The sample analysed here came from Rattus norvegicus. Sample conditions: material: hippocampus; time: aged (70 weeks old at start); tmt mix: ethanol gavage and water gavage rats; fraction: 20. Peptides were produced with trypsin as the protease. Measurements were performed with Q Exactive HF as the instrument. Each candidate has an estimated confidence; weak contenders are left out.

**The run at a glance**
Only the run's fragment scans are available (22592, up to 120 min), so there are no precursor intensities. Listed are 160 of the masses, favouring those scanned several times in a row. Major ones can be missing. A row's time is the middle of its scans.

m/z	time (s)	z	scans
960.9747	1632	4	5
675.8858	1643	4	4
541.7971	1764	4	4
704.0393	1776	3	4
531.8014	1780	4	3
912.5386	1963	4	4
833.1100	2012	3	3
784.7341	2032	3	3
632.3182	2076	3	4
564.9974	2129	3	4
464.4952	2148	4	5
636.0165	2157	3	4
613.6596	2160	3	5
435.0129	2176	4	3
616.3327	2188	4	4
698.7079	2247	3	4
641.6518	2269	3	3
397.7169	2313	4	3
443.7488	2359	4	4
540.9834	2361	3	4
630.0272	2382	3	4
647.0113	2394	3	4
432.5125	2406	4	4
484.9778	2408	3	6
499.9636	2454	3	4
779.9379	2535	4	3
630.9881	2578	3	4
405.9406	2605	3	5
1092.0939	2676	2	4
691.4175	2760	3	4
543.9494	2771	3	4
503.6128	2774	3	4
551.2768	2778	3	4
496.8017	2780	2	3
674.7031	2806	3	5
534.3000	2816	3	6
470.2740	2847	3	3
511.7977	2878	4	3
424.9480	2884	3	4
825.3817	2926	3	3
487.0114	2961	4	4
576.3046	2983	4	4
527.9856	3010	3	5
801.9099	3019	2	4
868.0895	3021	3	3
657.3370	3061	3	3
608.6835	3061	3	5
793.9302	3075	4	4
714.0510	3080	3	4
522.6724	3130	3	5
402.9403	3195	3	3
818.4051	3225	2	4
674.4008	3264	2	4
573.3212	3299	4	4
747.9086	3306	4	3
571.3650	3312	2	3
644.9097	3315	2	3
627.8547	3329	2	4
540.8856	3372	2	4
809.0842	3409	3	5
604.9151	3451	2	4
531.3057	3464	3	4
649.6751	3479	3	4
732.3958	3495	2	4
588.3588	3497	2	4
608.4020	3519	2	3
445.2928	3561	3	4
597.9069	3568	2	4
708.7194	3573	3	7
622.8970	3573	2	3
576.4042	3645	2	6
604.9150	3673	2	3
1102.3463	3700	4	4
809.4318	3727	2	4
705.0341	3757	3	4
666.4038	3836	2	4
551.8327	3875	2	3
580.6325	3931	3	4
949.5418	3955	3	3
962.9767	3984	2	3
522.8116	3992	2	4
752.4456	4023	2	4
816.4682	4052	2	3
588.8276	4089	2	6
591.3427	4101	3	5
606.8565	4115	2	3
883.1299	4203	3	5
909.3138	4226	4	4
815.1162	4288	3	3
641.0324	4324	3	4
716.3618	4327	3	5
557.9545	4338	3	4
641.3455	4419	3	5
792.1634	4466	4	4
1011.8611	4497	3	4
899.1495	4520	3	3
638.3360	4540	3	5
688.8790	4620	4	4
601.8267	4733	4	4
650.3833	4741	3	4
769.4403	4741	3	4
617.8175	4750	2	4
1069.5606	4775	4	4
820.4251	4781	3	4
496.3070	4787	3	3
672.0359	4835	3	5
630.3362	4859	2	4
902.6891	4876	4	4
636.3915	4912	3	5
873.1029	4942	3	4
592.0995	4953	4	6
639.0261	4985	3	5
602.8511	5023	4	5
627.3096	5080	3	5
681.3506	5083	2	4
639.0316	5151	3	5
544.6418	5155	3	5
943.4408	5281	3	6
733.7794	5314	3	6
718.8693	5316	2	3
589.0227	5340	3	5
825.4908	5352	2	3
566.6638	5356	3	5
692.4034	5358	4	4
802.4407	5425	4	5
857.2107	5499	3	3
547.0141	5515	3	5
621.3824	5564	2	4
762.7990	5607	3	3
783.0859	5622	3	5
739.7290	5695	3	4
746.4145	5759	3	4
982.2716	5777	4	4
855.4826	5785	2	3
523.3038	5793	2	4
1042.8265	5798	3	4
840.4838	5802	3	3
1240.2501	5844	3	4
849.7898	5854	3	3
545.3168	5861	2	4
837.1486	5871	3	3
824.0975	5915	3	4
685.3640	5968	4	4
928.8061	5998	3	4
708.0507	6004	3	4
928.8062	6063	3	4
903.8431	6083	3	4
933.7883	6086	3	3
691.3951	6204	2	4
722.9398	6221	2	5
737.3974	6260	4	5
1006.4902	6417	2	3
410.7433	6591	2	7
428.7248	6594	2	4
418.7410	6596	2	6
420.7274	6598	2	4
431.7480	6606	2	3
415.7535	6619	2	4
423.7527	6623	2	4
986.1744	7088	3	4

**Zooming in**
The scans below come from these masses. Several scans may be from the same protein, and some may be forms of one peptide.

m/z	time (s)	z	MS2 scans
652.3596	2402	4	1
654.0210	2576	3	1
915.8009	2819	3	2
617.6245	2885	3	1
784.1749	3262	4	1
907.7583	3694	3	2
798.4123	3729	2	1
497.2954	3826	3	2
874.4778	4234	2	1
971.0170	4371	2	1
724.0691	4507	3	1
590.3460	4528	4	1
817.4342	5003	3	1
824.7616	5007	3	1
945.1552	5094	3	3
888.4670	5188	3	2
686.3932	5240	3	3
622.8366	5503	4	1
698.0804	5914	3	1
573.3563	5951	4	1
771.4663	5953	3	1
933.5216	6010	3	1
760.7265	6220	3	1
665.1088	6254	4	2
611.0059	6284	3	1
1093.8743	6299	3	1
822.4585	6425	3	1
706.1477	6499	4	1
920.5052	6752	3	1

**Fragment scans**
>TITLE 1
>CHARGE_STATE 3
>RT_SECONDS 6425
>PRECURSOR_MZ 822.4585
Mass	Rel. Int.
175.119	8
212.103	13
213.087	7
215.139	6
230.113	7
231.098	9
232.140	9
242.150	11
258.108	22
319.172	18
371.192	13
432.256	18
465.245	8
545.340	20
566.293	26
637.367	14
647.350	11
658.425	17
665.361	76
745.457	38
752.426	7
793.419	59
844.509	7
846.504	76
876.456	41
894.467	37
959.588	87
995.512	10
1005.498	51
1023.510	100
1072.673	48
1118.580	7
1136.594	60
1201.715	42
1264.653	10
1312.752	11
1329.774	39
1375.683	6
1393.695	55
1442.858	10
Sequences that fit:
  (+304.21)-C(+57.02)TVQTEIQEIITSILLSGR	99%
Source protein: Protein-tyrosine kinase 2-beta (Ptk2b, P70600)
Fragment assignments:
175.119: y_1
232.140: y_2
319.172: y_3
432.256: y_4
545.340: y_5
658.425: y_6
745.457: y_7
846.504: y_8
959.588: y_9
1072.673: y_10
1201.715: y_11
1329.774: y_12
1442.858: y_13
465.245: b_1
566.293: b_2
665.361: b_3
793.419: b_4
894.467: b_5
1023.510: b_6
1136.594: b_7
1264.653: b_8
1393.695: b_9
1312.752: y_12-NH3
647.350: b_3-H2O
876.456: b_5-H2O
1005.498: b_6-H2O
1118.580: b_7-H2O
1375.683: b_9-H2O
637.367: a_3
995.512: a_6
212.103: int QT-H2O
213.087: int TE-H2O
215.139: int IT
230.113: int QT
231.098: int TE
242.150: int IQ
258.108: int QE
371.192: int EIQ

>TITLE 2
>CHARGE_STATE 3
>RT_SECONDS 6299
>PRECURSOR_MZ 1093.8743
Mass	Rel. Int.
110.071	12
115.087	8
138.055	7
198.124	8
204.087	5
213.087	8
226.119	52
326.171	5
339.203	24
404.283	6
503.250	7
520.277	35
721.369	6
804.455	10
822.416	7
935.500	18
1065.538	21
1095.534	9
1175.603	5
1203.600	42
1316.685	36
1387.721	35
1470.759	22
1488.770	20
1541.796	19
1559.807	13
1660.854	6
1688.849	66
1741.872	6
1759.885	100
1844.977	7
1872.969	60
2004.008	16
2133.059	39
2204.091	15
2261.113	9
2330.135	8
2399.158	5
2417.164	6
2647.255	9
Sequences that fit:
  (+304.21)-VSDDTIMHLATAEALMEAGSSPDLPQLY	99%
Source protein: ADP-ribosylhydrolase ARH1 (Adprh, Q02589)
Fragment assignments:
520.277: y_4
404.283: b_1
721.369: b_4
822.416: b_5
935.500: b_6
1203.600: b_8
1316.685: b_9
1387.721: b_10
1488.770: b_11
1559.807: b_12
1688.849: b_13
1759.885: b_14
1872.969: b_15
2004.008: b_16
2133.059: b_17
2204.091: b_18
2261.113: b_19
2647.255: b_23
503.250: y_4-NH3
1470.759: b_11-H2O
1541.796: b_12-H2O
1741.872: b_14-H2O
2330.135: b_20-H2O
2417.164: b_21-H2O
1175.603: a_8
1660.854: a_13
1844.977: a_15
198.124: int PQ-CO
213.087: int PD
226.119: int PQ
326.171: int PDL
339.203: int LPQ
110.071: H immonium

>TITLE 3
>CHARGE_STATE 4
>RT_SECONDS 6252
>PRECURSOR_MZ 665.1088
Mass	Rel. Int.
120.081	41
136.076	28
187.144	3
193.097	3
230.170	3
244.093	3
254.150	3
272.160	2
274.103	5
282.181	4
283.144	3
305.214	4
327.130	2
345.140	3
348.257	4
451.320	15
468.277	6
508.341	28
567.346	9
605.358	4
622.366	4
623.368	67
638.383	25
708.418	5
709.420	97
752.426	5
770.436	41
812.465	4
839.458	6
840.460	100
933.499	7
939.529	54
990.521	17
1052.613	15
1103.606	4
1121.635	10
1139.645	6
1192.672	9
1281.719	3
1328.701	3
Sequences that fit:
  (+304.21)-YVAAMVLSAAGDTLGYFN(+0.98)GK(+304.21)	99%
Source protein: ADP-ribosylhydrolase ARH1 (Adprh, Q02589)
Fragment assignments:
451.320: y_1
508.341: y_2
623.368: y_3
770.436: y_4
933.499: y_5
990.521: y_6
1103.606: y_7
468.277: b_1
567.346: b_2
638.383: b_3
709.420: b_4
840.460: b_5
939.529: b_6
1052.613: b_7
1139.645: b_8
1281.719: b_10
605.358: y_3-H2O
752.426: y_4-H2O
1121.635: b_8-H2O
1192.672: b_9-H2O
812.465: a_5
244.093: int AGD
254.150: int LSA-H2O
272.160: int LSA
274.103: int GDT
345.140: int AGDT
120.081: F immonium
136.076: Y immonium
305.214: cleaved tag

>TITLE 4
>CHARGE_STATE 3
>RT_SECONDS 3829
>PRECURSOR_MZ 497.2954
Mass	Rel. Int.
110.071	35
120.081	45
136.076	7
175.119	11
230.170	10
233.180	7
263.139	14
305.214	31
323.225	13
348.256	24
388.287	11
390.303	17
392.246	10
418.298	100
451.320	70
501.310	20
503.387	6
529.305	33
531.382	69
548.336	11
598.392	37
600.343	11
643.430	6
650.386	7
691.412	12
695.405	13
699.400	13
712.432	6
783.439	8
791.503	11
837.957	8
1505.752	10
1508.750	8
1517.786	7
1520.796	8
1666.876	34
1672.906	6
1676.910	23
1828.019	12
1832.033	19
Sequences that fit:
  (+304.21)-LIC(+57.02)SNFK(+304.21)	99%
Source protein: Myotubularin related protein 10 (Mtmr10, G3V810)
Fragment assignments:
451.320: y_1
598.392: y_2
712.432: y_3
418.298: b_1
531.382: b_2
691.412: b_3
695.405: y_3-NH3
390.303: a_1
503.387: a_2
120.081: F immonium
305.214: cleaved tag

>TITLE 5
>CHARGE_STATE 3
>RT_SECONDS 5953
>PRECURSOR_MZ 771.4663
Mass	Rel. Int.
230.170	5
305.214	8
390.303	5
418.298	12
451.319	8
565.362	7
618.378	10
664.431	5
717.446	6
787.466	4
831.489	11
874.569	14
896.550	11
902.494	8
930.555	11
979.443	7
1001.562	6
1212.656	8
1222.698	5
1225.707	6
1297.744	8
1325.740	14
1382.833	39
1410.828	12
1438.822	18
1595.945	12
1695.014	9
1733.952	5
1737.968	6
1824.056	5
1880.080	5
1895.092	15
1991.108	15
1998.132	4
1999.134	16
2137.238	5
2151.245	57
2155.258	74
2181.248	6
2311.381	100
Sequences that fit: none found

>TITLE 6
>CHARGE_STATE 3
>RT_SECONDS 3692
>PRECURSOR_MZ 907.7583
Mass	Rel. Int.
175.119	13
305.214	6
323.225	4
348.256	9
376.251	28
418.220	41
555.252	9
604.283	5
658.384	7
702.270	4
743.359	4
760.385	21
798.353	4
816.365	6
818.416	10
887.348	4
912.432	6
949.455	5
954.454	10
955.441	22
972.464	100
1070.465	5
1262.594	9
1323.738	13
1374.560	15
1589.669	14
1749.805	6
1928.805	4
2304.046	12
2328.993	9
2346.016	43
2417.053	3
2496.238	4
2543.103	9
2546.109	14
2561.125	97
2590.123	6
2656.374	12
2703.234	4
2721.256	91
Sequences that fit:
  (+304.21)-APGGAC(+57.02)MQNAMQLDPDRADGWR	90%
Source protein: ADP-ribosylhydrolase ARH1 (Adprh, Q02589)
Fragment assignments:
175.119: y_1
418.220: y_3
604.283: y_5
760.385: y_6
972.464: y_8
2346.016: y_21
376.251: b_1
658.384: b_5
818.416: b_6
949.455: b_7
1262.594: b_10
1749.805: b_14
2304.046: b_19
743.359: y_6-NH3
954.454: y_8-H2O
955.441: y_8-NH3
1070.465: y_9-NH3
2328.993: y_21-NH3
348.256: a_1
2721.256: precursor
555.252: int PDRAD
305.214: cleaved tag

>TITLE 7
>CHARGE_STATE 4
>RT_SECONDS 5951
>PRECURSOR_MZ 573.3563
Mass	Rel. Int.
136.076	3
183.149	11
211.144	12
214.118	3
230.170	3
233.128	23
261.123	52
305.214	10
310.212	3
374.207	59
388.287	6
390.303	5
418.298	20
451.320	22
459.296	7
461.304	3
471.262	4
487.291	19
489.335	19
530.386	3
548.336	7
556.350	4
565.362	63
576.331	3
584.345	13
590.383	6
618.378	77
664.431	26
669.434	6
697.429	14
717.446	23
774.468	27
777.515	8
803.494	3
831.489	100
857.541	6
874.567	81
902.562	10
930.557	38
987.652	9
Sequences that fit:
  (+304.21)-IAEVGGVPYLLPLVNK(+304.21)	99%
Source protein: Ester hydrolase C11orf54 homolog (Q5U2Q3)
Fragment assignments:
451.320: y_1
565.362: y_2
664.431: y_3
777.515: y_4
874.567: y_5
987.652: y_6
418.298: b_1
489.335: b_2
618.378: b_3
717.446: b_4
774.468: b_5
831.489: b_6
930.557: b_7
548.336: y_2-NH3
857.541: y_5-NH3
390.303: a_1
590.383: a_3
803.494: a_6
902.562: a_7
183.149: int LP-CO
211.144: int LP
214.118: int VN
233.128: int PY-CO
261.123: int PY
310.212: int PLV
374.207: int PYL
487.291: int PYLL
584.345: int PYLLP
697.429: int PYLLPL
136.076: Y immonium
305.214: cleaved tag

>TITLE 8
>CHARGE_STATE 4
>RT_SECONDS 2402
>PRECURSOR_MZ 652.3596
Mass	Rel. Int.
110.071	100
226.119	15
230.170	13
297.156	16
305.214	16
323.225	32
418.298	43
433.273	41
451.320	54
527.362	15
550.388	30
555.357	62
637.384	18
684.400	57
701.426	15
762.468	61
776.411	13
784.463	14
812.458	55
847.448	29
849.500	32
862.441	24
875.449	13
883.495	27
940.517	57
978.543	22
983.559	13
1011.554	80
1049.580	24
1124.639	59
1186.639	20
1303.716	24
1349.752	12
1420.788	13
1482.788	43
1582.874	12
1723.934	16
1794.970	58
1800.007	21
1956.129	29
Sequences that fit:
  (+304.21)-LHEQAGALPQAHAESPDVK(+304.21)	99%
Source protein: Spectrin beta chain (Sptbn1, A6JQC5)
Fragment assignments:
451.320: y_1
550.388: y_2
762.468: y_4
849.500: y_5
978.543: y_6
1049.580: y_7
1186.639: y_8
1482.788: y_11
1723.934: y_14
1794.970: y_15
418.298: b_1
555.357: b_2
684.400: b_3
812.458: b_4
883.495: b_5
940.517: b_6
1011.554: b_7
1124.639: b_8
1349.752: b_10
1420.788: b_11
527.362: a_2
784.463: a_4
983.559: a_7
1303.716: precursor(2+)
226.119: int PQ
297.156: int PQA
110.071: H immonium
305.214: cleaved tag

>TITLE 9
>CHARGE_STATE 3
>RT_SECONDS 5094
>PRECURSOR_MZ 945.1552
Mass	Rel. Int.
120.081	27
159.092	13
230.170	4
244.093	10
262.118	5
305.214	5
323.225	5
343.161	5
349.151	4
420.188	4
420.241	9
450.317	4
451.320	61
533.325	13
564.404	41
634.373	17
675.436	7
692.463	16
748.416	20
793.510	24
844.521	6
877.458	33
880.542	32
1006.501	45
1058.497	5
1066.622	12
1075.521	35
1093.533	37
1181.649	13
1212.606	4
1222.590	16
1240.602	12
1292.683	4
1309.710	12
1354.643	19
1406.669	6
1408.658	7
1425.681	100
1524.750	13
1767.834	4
Sequences that fit:
  (+304.21)-DITNEESFNAVQDWSTQIK(+304.21)	99%
Source protein: Ras-related protein Rab-3A (Rab3a, P63012) (or a close relative)
Fragment assignments:
451.320: y_1
564.404: y_2
692.463: y_3
793.510: y_4
880.542: y_5
1066.622: y_6
1181.649: y_7
1309.710: y_8
420.241: b_1
533.325: b_2
634.373: b_3
748.416: b_4
877.458: b_5
1006.501: b_6
1093.533: b_7
1240.602: b_8
1354.643: b_9
1425.681: b_10
1524.750: b_11
1767.834: b_13
675.436: y_3-NH3
1292.683: y_8-NH3
1075.521: b_7-H2O
1222.590: b_8-H2O
1408.658: b_10-NH3
1212.606: a_8
244.093: int NE
262.118: int FN
343.161: int VQD
349.151: int SFN
420.188: int SFNA
120.081: F immonium
159.092: W immonium
305.214: cleaved tag

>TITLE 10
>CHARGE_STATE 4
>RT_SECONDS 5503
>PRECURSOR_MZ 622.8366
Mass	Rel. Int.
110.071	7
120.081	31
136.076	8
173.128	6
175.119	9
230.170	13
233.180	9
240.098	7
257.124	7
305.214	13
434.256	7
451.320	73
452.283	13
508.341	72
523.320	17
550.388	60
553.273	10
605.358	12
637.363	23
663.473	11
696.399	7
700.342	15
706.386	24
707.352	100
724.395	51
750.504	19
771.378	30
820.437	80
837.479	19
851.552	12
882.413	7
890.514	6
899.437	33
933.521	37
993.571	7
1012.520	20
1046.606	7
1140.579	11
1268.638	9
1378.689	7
Sequences that fit:
  (+304.21)-FANSLVGVQQQLQAFNTYR	99%
Source protein: Spectrin beta chain (Sptbn1, A6JQC5)
Fragment assignments:
175.119: y_1
553.273: y_4
700.342: y_5
771.378: y_6
899.437: y_7
1012.520: y_8
1140.579: y_9
1268.638: y_10
452.283: b_1
523.320: b_2
637.363: b_3
724.395: b_4
837.479: b_5
993.571: b_7
882.413: y_7-NH3
1378.689: y_11-H2O
706.386: b_4-H2O
696.399: a_4
257.124: int QQ
120.081: F immonium
136.076: Y immonium
305.214: cleaved tag

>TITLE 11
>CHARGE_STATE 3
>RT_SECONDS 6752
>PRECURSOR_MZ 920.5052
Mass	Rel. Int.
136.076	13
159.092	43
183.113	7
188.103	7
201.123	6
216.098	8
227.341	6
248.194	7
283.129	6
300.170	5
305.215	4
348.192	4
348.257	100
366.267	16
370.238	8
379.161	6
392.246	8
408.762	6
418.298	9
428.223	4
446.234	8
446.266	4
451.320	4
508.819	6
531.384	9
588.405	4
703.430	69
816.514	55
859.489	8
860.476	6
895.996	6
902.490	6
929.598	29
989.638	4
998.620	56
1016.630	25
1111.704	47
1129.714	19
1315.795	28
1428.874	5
Sequences that fit:
  (+304.21)-LLGDIISLWLC(+57.02)NSLAYLINTY	99%
Source protein: Mitochondrial carrier homolog 2 (Mtch2, A0A0G2K7P7)
Fragment assignments:
283.129: y_2
418.298: b_1
531.384: b_2
588.405: b_3
703.430: b_4
816.514: b_5
929.598: b_6
1016.630: b_7
1129.714: b_8
1315.795: b_9
1428.874: b_10
379.161: y_3-H2O
998.620: b_7-H2O
1111.704: b_8-H2O
183.113: int IS-H2O
188.103: int NT-CO
201.123: int IS
216.098: int NT
300.170: int LW
348.192: int LAY
136.076: Y immonium
159.092: W immonium
305.215: cleaved tag

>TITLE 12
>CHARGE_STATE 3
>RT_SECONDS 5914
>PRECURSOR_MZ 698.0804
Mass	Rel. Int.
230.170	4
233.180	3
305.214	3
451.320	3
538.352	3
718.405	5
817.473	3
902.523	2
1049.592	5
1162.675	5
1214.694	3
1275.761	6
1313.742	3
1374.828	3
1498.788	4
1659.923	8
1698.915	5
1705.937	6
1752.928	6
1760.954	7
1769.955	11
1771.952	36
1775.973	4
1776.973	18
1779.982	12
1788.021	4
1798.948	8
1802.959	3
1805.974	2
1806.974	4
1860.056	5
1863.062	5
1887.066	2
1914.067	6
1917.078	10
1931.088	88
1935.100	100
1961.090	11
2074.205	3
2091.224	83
Sequences that fit: no confident match

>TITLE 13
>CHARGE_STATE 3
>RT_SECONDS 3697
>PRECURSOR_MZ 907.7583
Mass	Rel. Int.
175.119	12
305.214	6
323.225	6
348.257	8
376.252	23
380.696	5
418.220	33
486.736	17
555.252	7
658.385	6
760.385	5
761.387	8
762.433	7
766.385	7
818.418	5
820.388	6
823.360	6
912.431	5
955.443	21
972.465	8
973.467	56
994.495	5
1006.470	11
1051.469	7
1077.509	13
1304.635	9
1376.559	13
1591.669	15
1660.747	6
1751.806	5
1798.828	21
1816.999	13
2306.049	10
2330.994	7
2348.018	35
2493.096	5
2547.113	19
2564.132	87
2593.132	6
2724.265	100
The same precursor as scan 6 and at about the same time. The peaks in common include scan 6's b_1, b_5, b_6, y_1, y_3, y_6 and y_8.
Sequences that fit:
  (+304.21)-APGGAC(+57.02)MQNAMQLDPDRADGWR	90%
Source protein: ADP-ribosylhydrolase ARH1 (Adprh, Q02589)
Fragment assignments:
175.119: y_1
418.220: y_3
760.385: y_6
380.696: y_6(2+)
972.465: y_8
486.736: y_8(2+)
376.252: b_1
658.385: b_5
818.418: b_6
1077.509: b_8
955.443: y_8-NH3
348.257: a_1
555.252: int PDRAD
305.214: cleaved tag

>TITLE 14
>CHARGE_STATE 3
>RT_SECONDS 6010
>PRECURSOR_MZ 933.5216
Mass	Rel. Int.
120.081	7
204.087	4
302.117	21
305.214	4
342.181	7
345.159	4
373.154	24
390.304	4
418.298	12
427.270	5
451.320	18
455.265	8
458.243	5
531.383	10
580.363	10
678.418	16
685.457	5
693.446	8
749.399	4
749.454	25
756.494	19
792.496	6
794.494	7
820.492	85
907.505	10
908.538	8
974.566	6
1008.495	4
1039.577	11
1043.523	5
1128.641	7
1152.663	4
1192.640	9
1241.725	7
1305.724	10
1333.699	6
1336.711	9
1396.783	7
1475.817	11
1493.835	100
Sequences that fit:
  (+304.21)-ILM(+15.99)AAPGM(+15.99)AIPPFIMNTLEK(+304.21)	99%
Source protein: Sideroflexin-1 (Sfxn1, Q63965)
Fragment assignments:
451.320: y_1
580.363: y_2
693.446: y_3
794.494: y_4
908.538: y_5
1039.577: y_6
1152.663: y_7
1396.783: y_9
1493.835: y_10
418.298: b_1
531.383: b_2
678.418: b_3
749.454: b_4
820.492: b_5
974.566: b_7
1192.640: b_9
1305.724: b_10
1475.817: y_10-H2O
685.457: b_4-CH4SO
756.494: b_5-CH4SO
1128.641: b_9-CH4SO
1241.725: b_10-CH4SO
390.304: a_1
792.496: a_5
302.117: int PGM(+15.99)
342.181: int PPF
373.154: int APGM(+15.99)
455.265: int IPPF
120.081: F immonium
305.214: cleaved tag

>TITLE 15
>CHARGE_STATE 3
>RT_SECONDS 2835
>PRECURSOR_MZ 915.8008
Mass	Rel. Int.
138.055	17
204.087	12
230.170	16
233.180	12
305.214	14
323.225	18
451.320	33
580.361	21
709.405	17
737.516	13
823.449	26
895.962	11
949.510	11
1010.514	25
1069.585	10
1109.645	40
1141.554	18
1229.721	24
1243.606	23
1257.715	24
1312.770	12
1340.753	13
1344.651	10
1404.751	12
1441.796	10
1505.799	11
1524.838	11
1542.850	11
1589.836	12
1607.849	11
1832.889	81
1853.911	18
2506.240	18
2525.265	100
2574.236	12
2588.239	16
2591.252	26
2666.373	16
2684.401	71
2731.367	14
Sequences that fit:
  (+304.21)-K(+304.21)QEDFMTTM(+15.99)DANEEK(+304.21)	80%
  (+304.21)-K(+304.21)QEDFM(+15.99)TTMDANEEK(+304.21)	20%
The doubt is over which residue is modified.
Source protein: Spectrin beta chain (Sptbn1, A6JQC5)
Fragment assignments for the first candidate:
451.320: y_1
580.361: y_2
709.405: y_3
823.449: y_4
737.516: b_1
1109.645: b_4
1589.836: b_8
305.214: cleaved tag

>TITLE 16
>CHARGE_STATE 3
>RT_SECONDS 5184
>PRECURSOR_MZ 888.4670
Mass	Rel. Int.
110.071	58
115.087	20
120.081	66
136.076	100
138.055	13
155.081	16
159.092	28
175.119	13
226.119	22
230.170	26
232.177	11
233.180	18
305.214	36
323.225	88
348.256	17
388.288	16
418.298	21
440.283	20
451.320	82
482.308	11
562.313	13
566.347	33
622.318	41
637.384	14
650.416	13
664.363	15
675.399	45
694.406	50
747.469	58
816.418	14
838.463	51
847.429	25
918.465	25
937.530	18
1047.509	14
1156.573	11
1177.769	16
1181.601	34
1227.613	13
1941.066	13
Sequences that fit:
  (+304.21)-QELYVEDYASIDWPAQK(+304.21)	99%
Source protein: Lanosterol synthase (Lss, P48450)
Fragment assignments:
451.320: y_1
650.416: y_3
747.469: y_4
562.313: b_2
675.399: b_3
838.463: b_4
937.530: b_5
1181.601: b_7
136.076: Y immonium
159.092: W immonium
305.214: cleaved tag

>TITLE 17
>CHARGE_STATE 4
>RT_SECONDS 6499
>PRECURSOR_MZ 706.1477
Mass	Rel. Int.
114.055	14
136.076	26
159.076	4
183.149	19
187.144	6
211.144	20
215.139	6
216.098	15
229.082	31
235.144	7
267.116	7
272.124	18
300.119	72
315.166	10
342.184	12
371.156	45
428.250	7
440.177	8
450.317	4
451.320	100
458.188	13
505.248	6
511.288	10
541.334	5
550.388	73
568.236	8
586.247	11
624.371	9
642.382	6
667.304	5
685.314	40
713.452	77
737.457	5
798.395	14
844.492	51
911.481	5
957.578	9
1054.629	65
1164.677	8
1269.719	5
Sequences that fit:
  (+42.01)-ADAASQVLLGSGLTILSQPLMYVK(+304.21)	99%
Source protein: Mitochondrial carrier homolog 2 (Mtch2, A0A0G2K7P7)
Fragment assignments:
451.320: y_1
550.388: y_2
713.452: y_3
844.492: y_4
957.578: y_5
1054.629: y_6
1269.719: y_8
114.055: b_1
229.082: b_2
300.119: b_3
371.156: b_4
458.188: b_5
586.247: b_6
685.314: b_7
798.395: b_8
911.481: b_9
440.177: b_5-H2O
568.236: b_6-H2O
667.304: b_7-H2O
272.124: a_3
159.076: int AS
183.149: int PL-CO
187.144: int LT-CO
211.144: int PL
215.139: int LT
216.098: int SQ
315.166: int SQV
342.184: int PLM
428.250: int SQVL
505.248: int PLMY
136.076: Y immonium

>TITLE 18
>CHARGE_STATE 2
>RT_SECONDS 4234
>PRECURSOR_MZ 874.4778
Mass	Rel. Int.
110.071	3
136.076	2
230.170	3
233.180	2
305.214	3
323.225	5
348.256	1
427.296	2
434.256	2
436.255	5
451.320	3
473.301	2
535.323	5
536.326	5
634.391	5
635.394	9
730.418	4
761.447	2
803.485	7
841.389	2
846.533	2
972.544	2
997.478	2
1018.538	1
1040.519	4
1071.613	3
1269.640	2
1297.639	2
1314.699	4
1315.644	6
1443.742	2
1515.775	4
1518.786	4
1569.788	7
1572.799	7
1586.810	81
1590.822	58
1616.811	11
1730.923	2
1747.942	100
Sequences that fit:
  (+304.21)-ENEVLEAWK(+304.21) and a sodium ion in place of a proton (+21.982 Da), position not fixed by the fragments	40%
Source protein: Spectrin beta chain (Sptbn1, A6JQC5), if the peptide is right
Fragment assignments:
451.320: y_1
972.544: y_5
1071.613: y_6
1314.699: y_8
434.256: b_1
1040.519: b_6
1297.639: b_8
1269.640: a_8
1747.942: precursor
305.214: cleaved tag

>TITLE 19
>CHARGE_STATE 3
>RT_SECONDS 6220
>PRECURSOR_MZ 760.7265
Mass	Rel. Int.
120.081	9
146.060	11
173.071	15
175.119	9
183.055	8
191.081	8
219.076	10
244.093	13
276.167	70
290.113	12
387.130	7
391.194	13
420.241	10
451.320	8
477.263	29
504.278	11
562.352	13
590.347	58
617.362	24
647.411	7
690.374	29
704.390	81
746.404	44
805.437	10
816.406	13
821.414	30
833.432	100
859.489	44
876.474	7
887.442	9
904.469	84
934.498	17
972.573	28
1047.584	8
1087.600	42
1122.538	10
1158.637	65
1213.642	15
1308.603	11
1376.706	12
Sequences that fit:
  (+304.21)-DGLNEAW(+31.99)ADLLELIDTR	90%
Source protein: Spectrin beta chain (Sptbn1, A6JQC5)
Fragment assignments:
175.119: y_1
276.167: y_2
391.194: y_3
504.278: y_4
617.362: y_5
746.404: y_6
859.489: y_7
972.573: y_8
1087.600: y_9
1158.637: y_10
1376.706: y_11
420.241: b_1
477.263: b_2
590.347: b_3
704.390: b_4
833.432: b_5
904.469: b_6
1122.538: b_7
1308.603: b_9
816.406: b_5-NH3
887.442: b_6-NH3
562.352: a_3
805.437: a_5
876.474: a_6
244.093: int NE
290.113: int AW(+31.99)

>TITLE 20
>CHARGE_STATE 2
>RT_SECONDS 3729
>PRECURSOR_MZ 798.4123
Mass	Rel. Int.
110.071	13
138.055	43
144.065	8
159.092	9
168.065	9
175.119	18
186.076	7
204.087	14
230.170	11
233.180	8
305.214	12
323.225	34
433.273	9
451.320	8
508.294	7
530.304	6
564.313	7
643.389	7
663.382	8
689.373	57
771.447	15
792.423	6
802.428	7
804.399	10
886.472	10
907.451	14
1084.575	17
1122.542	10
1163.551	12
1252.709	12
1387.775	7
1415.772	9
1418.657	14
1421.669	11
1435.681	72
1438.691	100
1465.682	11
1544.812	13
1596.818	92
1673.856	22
Sequences that fit:
  (+304.21)-QMVEDSQWLR	99%
Source protein: Protein-tyrosine kinase 2-beta (Ptk2b, P70600)
Fragment assignments:
175.119: y_1
689.373: y_5
804.399: y_6
1163.551: y_9
433.273: b_1
564.313: b_2
663.382: b_3
792.423: b_4
907.451: b_5
1122.542: b_7
159.092: W immonium
305.214: cleaved tag

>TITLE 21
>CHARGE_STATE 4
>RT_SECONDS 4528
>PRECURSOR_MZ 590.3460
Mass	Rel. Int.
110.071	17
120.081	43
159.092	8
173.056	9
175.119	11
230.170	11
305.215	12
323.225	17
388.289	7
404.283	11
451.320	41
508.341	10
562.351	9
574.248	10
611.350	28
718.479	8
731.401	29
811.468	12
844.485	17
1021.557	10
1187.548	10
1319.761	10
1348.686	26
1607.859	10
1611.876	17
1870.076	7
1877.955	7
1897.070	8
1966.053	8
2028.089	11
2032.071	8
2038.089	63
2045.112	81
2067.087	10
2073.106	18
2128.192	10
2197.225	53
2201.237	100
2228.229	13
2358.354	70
Sequences that fit: none found

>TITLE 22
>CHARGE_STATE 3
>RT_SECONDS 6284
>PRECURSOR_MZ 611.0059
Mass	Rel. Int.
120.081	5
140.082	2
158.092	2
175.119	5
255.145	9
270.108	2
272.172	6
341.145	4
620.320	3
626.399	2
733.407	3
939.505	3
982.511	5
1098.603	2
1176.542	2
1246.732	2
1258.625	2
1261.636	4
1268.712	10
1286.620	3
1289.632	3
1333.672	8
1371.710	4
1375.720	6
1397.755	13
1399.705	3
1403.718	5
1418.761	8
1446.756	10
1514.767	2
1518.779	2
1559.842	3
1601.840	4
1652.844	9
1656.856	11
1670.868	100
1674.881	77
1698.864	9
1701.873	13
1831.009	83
Sequences that fit: unidentified

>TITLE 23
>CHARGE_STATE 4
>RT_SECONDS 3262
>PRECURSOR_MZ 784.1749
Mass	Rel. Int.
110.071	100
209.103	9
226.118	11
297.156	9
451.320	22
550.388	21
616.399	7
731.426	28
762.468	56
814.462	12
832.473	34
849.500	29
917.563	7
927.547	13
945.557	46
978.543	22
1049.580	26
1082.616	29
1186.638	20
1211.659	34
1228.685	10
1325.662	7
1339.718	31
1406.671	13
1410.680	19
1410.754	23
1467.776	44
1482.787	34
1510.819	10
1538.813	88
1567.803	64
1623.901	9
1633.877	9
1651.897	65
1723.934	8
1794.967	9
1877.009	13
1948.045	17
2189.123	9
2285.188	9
Against scan 8, the neutral mass is about 527.26 Da heavier. Recurring here: scan 8's y_4, y_5, y_6, y_7, y_8, y_11, y_14 and y_15. Shifted by that mass: scan 8's b_1 to 945.557 (b_6 here), b_2 to 1082.616 (b_7 here), b_3 to 1211.659 (b_8 here), b_4 to 1339.718 (b_9 here), b_5 to 1410.754 (b_10 here).
Sequences that fit:
  (+304.21)-PTIDTLHEQAGALPQAHAESPDVK(+304.21)	99%
Source protein: Spectrin beta chain (Sptbn1, A6JQC5)
Fragment assignments:
451.320: y_1
550.388: y_2
762.468: y_4
849.500: y_5
978.543: y_6
1049.580: y_7
1186.638: y_8
1482.787: y_11
1723.934: y_14
1794.967: y_15
2189.123: y_18
616.399: b_3
731.426: b_4
832.473: b_5
945.557: b_6
1082.616: b_7
1211.659: b_8
1339.718: b_9
1410.754: b_10
1467.776: b_11
1538.813: b_12
1651.897: b_13
1877.009: b_15
1948.045: b_16
2285.188: b_19
814.462: b_5-H2O
927.547: b_6-H2O
1633.877: b_13-H2O
917.563: a_6
1510.819: a_12
1623.901: a_13
209.103: int AH
226.118: int PQ
297.156: int PQA
110.071: H immonium

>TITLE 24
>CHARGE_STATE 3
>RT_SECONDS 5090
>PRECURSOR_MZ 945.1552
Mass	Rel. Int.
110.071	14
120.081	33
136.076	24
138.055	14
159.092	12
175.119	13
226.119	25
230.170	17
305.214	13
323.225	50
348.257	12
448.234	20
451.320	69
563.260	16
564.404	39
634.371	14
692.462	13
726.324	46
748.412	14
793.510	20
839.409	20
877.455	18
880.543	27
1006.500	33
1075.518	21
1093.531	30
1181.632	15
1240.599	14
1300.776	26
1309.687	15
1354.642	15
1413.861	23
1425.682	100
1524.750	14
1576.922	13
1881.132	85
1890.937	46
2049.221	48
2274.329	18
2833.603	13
Same precursor as scan 9 and at about the same time. Shared peaks include scan 9's b_9, b_10, b_11, y_1, y_2, y_3, y_4 and y_5.
Sequences that fit:
  (+304.21)-DITNEESFNAVQDWSTQIK(+304.21)	99%
Source protein: Ras-related protein Rab-3A (Rab3a, P63012) (or a close relative)
Fragment assignments:
451.320: y_1
564.404: y_2
692.462: y_3
793.510: y_4
880.543: y_5
634.371: b_3
748.412: b_4
877.455: b_5
1006.500: b_6
1093.531: b_7
1240.599: b_8
1354.642: b_9
1425.682: b_10
1524.750: b_11
1075.518: b_7-H2O
120.081: F immonium
159.092: W immonium
305.214: cleaved tag

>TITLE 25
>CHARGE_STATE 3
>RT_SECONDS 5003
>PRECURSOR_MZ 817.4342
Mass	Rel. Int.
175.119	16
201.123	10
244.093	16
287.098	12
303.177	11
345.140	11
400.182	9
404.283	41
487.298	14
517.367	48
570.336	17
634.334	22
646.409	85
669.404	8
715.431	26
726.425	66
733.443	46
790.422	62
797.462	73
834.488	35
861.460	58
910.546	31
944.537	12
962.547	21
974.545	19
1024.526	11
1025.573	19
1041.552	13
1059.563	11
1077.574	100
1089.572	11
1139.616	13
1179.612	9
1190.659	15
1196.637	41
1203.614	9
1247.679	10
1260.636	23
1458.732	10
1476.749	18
Sequences that fit:
  (+304.21)-VIESTQDLGNDLAGVM(+15.99)ALQR	99%
Source protein: Spectrin beta chain (Sptbn1, A6JQC5)
Fragment assignments:
175.119: y_1
303.177: y_2
487.298: y_4
634.334: y_5
790.422: y_7
861.460: y_8
974.545: y_9
1089.572: y_10
1203.614: y_11
1260.636: y_12
404.283: b_1
517.367: b_2
646.409: b_3
733.443: b_4
834.488: b_5
962.547: b_6
1077.574: b_7
1190.659: b_8
1247.679: b_9
1476.749: b_11
570.336: y_5-CH4SO
669.404: y_6-CH4SO
726.425: y_7-CH4SO
797.462: y_8-CH4SO
910.546: y_9-CH4SO
1025.573: y_10-CH4SO
1139.616: y_11-CH4SO
1196.637: y_12-CH4SO
715.431: b_4-H2O
944.537: b_6-H2O
1059.563: b_7-H2O
1458.732: b_11-H2O
244.093: int QD
287.098: int GND
345.140: int TQD
400.182: int DLGN

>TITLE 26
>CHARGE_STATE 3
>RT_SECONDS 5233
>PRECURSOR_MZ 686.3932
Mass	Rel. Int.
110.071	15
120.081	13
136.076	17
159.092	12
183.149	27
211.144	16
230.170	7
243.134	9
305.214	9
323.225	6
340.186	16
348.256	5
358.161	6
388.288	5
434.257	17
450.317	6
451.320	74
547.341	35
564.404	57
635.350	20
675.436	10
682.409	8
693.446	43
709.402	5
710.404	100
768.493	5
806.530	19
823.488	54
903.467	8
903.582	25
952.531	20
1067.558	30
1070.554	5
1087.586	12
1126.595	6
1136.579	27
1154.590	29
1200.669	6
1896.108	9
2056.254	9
Sequences that fit:
  (+304.21)-ELYLEDSPLELK(+304.21)	99%
Source protein: Nuclear pore membrane glycoprotein 210 (Nup210, P11654)
Fragment assignments:
451.320: y_1
564.404: y_2
693.446: y_3
806.530: y_4
903.582: y_5
434.257: b_1
547.341: b_2
710.404: b_3
823.488: b_4
952.531: b_5
1067.558: b_6
1154.590: b_7
675.436: y_3-H2O
1136.579: b_7-H2O
682.409: a_3
1126.595: a_7
183.149: int PL-CO
211.144: int PL
243.134: int LE
340.186: int PLE
358.161: int LED
136.076: Y immonium
305.214: cleaved tag

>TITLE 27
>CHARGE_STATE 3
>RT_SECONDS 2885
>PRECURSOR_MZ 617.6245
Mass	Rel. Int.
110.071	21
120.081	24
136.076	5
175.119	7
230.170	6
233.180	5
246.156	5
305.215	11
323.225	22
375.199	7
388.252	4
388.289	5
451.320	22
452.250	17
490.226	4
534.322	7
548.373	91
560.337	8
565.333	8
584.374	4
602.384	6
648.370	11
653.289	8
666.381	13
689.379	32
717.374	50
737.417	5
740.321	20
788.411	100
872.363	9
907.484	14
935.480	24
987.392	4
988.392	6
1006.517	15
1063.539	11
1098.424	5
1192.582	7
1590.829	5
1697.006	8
Sequences that fit:
  (+304.21)-M(+15.99)LTAQDMSYDEAR	99%
Source protein: Spectrin beta chain (Sptbn1, A6JQC5)
Fragment assignments:
175.119: y_1
246.156: y_2
375.199: y_3
490.226: y_4
653.289: y_5
740.321: y_6
452.250: b_1
565.333: b_2
666.381: b_3
737.417: b_4
602.384: b_3-CH4SO
648.370: b_3-H2O
136.076: Y immonium
305.215: cleaved tag

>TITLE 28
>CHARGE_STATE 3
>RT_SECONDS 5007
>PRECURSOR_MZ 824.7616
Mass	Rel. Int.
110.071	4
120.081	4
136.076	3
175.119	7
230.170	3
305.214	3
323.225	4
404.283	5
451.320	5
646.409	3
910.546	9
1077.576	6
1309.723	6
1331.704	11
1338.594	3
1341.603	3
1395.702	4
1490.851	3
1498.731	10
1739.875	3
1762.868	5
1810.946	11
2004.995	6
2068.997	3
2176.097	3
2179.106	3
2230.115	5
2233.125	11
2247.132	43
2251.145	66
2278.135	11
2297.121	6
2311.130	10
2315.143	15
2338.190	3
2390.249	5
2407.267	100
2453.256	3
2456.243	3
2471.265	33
Sequences that fit: no peptide assigned

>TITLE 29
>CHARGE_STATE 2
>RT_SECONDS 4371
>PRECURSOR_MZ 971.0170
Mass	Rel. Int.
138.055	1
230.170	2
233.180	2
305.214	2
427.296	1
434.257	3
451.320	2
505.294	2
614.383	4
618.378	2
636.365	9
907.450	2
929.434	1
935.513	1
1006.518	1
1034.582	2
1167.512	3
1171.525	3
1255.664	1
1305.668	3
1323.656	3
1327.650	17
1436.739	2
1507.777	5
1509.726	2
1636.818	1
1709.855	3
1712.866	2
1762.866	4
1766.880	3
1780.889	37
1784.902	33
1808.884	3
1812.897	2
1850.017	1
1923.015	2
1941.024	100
Sequences that fit:
  (+304.21)-EAIC(+57.02)EVALDYK(+304.21) plus a sodium ion in place of a proton (+21.982 Da), site not determined	90%
Source protein: Spectrin beta chain (Sptbn1, A6JQC5)
Fragment assignments:
451.320: y_1
614.383: y_2
935.513: y_5
1034.582: y_6
1323.656: y_8
1436.739: y_9
1507.777: y_10
434.257: b_1
505.294: b_2
618.378: b_3
907.450: b_5
1006.518: b_6
1327.650: b_9
1941.024: precursor
305.214: cleaved tag

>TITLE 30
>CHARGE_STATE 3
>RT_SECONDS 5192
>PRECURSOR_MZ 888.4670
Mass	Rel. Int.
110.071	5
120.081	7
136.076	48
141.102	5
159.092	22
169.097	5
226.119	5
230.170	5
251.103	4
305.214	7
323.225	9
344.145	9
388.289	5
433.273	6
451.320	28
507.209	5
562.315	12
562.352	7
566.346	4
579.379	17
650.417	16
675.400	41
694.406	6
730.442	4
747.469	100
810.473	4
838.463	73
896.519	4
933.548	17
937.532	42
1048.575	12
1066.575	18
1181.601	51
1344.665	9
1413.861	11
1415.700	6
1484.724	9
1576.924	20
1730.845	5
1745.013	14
The same precursor as scan 16 and at about the same time. The peaks in common include that scan's b_2, b_3, b_4, b_5, b_7, y_1, y_3 and y_4.
Sequences that fit:
  (+304.21)-QELYVEDYASIDWPAQK(+304.21)	99%
Source protein: Lanosterol synthase (Lss, P48450)
Fragment assignments:
451.320: y_1
579.379: y_2
650.417: y_3
747.469: y_4
933.548: y_5
1048.575: y_6
433.273: b_1
562.315: b_2
675.400: b_3
838.463: b_4
937.532: b_5
1066.575: b_6
1181.601: b_7
1344.665: b_8
1415.700: b_9
1730.845: b_12
562.352: y_2-NH3
730.442: y_4-NH3
1484.724: b_10-H2O
810.473: a_4
141.102: int PA-CO
169.097: int PA
344.145: int VED
507.209: int YVED
136.076: Y immonium
159.092: W immonium
305.214: cleaved tag

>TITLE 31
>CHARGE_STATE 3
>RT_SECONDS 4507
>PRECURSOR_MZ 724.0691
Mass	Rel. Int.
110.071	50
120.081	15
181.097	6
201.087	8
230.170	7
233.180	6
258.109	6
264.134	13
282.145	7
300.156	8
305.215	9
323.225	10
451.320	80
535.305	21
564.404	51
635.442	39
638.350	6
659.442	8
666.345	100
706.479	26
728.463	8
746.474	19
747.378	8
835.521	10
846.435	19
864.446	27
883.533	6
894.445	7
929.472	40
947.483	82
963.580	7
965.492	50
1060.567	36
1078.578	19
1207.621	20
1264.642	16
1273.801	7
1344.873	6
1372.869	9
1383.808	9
Sequences that fit:
  (+304.21)-TEMPTTLEGAEAAIK(+304.21)	99%
Source protein: Spectrin beta chain (Sptbn1, A6JQC5)
Fragment assignments:
451.320: y_1
564.404: y_2
635.442: y_3
706.479: y_4
835.521: y_5
963.580: y_7
535.305: b_2
666.345: b_3
864.446: b_5
965.492: b_6
1078.578: b_7
1207.621: b_8
1264.642: b_9
846.435: b_5-H2O
947.483: b_6-H2O
1060.567: b_7-H2O
638.350: a_3
201.087: int AE
258.109: int EGA
282.145: int PTT-H2O
300.156: int PTT
305.215: cleaved tag

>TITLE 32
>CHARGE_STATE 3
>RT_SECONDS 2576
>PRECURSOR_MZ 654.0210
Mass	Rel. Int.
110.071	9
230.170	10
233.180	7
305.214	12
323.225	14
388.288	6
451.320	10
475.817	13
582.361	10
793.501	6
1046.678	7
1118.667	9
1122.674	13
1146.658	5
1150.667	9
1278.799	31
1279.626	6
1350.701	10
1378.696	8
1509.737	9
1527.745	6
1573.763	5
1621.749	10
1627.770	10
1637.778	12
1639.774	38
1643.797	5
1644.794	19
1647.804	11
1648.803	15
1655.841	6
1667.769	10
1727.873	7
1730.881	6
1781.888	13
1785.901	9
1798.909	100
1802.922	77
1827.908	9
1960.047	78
Sequences that fit:
  (+304.21)-ASLREEEC(+57.02)VMK(+304.21)	40%
Source protein: Protein-tyrosine kinase 2-beta (Ptk2b, P70600), if the peptide is right
Fragment assignments:
451.320: y_1
582.361: y_2
1279.626: b_8
1378.696: b_9
1509.737: b_10
1350.701: a_9
1960.047: precursor
305.214: cleaved tag

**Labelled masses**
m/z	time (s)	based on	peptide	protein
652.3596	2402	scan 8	(+304.21)-LHEQAGALPQAHAESPDVK(+304.21)	Sptbn1
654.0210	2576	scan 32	(+304.21)-ASLREEEC(+57.02)VMK(+304.21) (only a guess)	Ptk2b, if the peptide is right
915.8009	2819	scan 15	(+304.21)-K(+304.21)QEDFMTTM(+15.99)DANEEK(+304.21) (site uncertain)	Sptbn1
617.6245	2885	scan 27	(+304.21)-M(+15.99)LTAQDMSYDEAR	Sptbn1
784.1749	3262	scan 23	(+304.21)-PTIDTLHEQAGALPQAHAESPDVK(+304.21)	Sptbn1
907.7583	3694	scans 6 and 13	(+304.21)-APGGAC(+57.02)MQNAMQLDPDRADGWR	Adprh
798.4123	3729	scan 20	(+304.21)-QMVEDSQWLR	Ptk2b
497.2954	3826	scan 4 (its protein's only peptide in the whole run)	(+304.21)-LIC(+57.02)SNFK(+304.21)	Mtmr10 (rests on one peptide)
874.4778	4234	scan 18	(+304.21)-ENEVLEAWK(+304.21), carrying a sodium ion in place of a proton (+21.982 Da) at an undetermined site (only a guess)	Sptbn1, if the peptide is right
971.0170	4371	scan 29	(+304.21)-EAIC(+57.02)EVALDYK(+304.21) with a sodium ion in place of a proton (+21.982 Da) (unlocalised)	Sptbn1
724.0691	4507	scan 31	(+304.21)-TEMPTTLEGAEAAIK(+304.21)	Sptbn1
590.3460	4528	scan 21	unknown	-
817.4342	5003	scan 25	(+304.21)-VIESTQDLGNDLAGVM(+15.99)ALQR	Sptbn1
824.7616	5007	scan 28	unknown	-
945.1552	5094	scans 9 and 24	(+304.21)-DITNEESFNAVQDWSTQIK(+304.21)	Rab3a (or a close relative)
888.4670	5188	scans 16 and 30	(+304.21)-QELYVEDYASIDWPAQK(+304.21)	Lss
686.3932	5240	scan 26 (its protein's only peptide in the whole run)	(+304.21)-ELYLEDSPLELK(+304.21)	Nup210 (rests on one peptide)
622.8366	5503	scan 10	(+304.21)-FANSLVGVQQQLQAFNTYR	Sptbn1
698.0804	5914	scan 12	unknown	-
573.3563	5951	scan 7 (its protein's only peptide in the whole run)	(+304.21)-IAEVGGVPYLLPLVNK(+304.21)	Ester hydrolase C11orf54 homolog (Q5U2Q3) (rests on one peptide)
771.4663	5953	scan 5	unknown	-
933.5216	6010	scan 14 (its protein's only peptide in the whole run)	(+304.21)-ILM(+15.99)AAPGM(+15.99)AIPPFIMNTLEK(+304.21)	Sfxn1 (rests on one peptide)
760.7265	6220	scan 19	(+304.21)-DGLNEAW(+31.99)ADLLELIDTR	Sptbn1
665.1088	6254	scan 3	(+304.21)-YVAAMVLSAAGDTLGYFN(+0.98)GK(+304.21)	Adprh
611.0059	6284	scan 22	unknown	-
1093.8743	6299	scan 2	(+304.21)-VSDDTIMHLATAEALMEAGSSPDLPQLY	Adprh
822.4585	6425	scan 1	(+304.21)-C(+57.02)TVQTEIQEIITSILLSGR	Ptk2b
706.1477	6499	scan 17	(+42.01)-ADAASQVLLGSGLTILSQPLMYVK(+304.21)	Mtch2
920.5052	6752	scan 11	(+304.21)-LLGDIISLWLC(+57.02)NSLAYLINTY	Mtch2

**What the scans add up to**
- Scans 1 and 20: 2 peptides of Protein-tyrosine kinase 2-beta (Ptk2b, P70600). These scans cover residues 61-79 and 814-823 of its 1009 residues. Scan 32 may belong here too.
- Scans 2, 3, 6 and 13: 3 peptides of ADP-ribosylhydrolase ARH1 (Adprh, Q02589). These scans cover residues 9-28, 58-85 and 103-124 of its 362 residues.
- Scans 8, 10, 15, 19, 23, 25, 27, 29 and 31: 9 peptides of Spectrin beta chain (Sptbn1, A6JQC5). These scans cover residues 330-348, 798-821, 977-996, 1195-1224, 1295-1307, 1781-1797 and 2258-2268 of its 2363 residues. Scan 18 may belong here too.
- Scans 11 and 17: 2 peptides of Mitochondrial carrier homolog 2 (Mtch2, A0A0G2K7P7). These scans cover residues 2-25 and 177-197 of its 294 residues.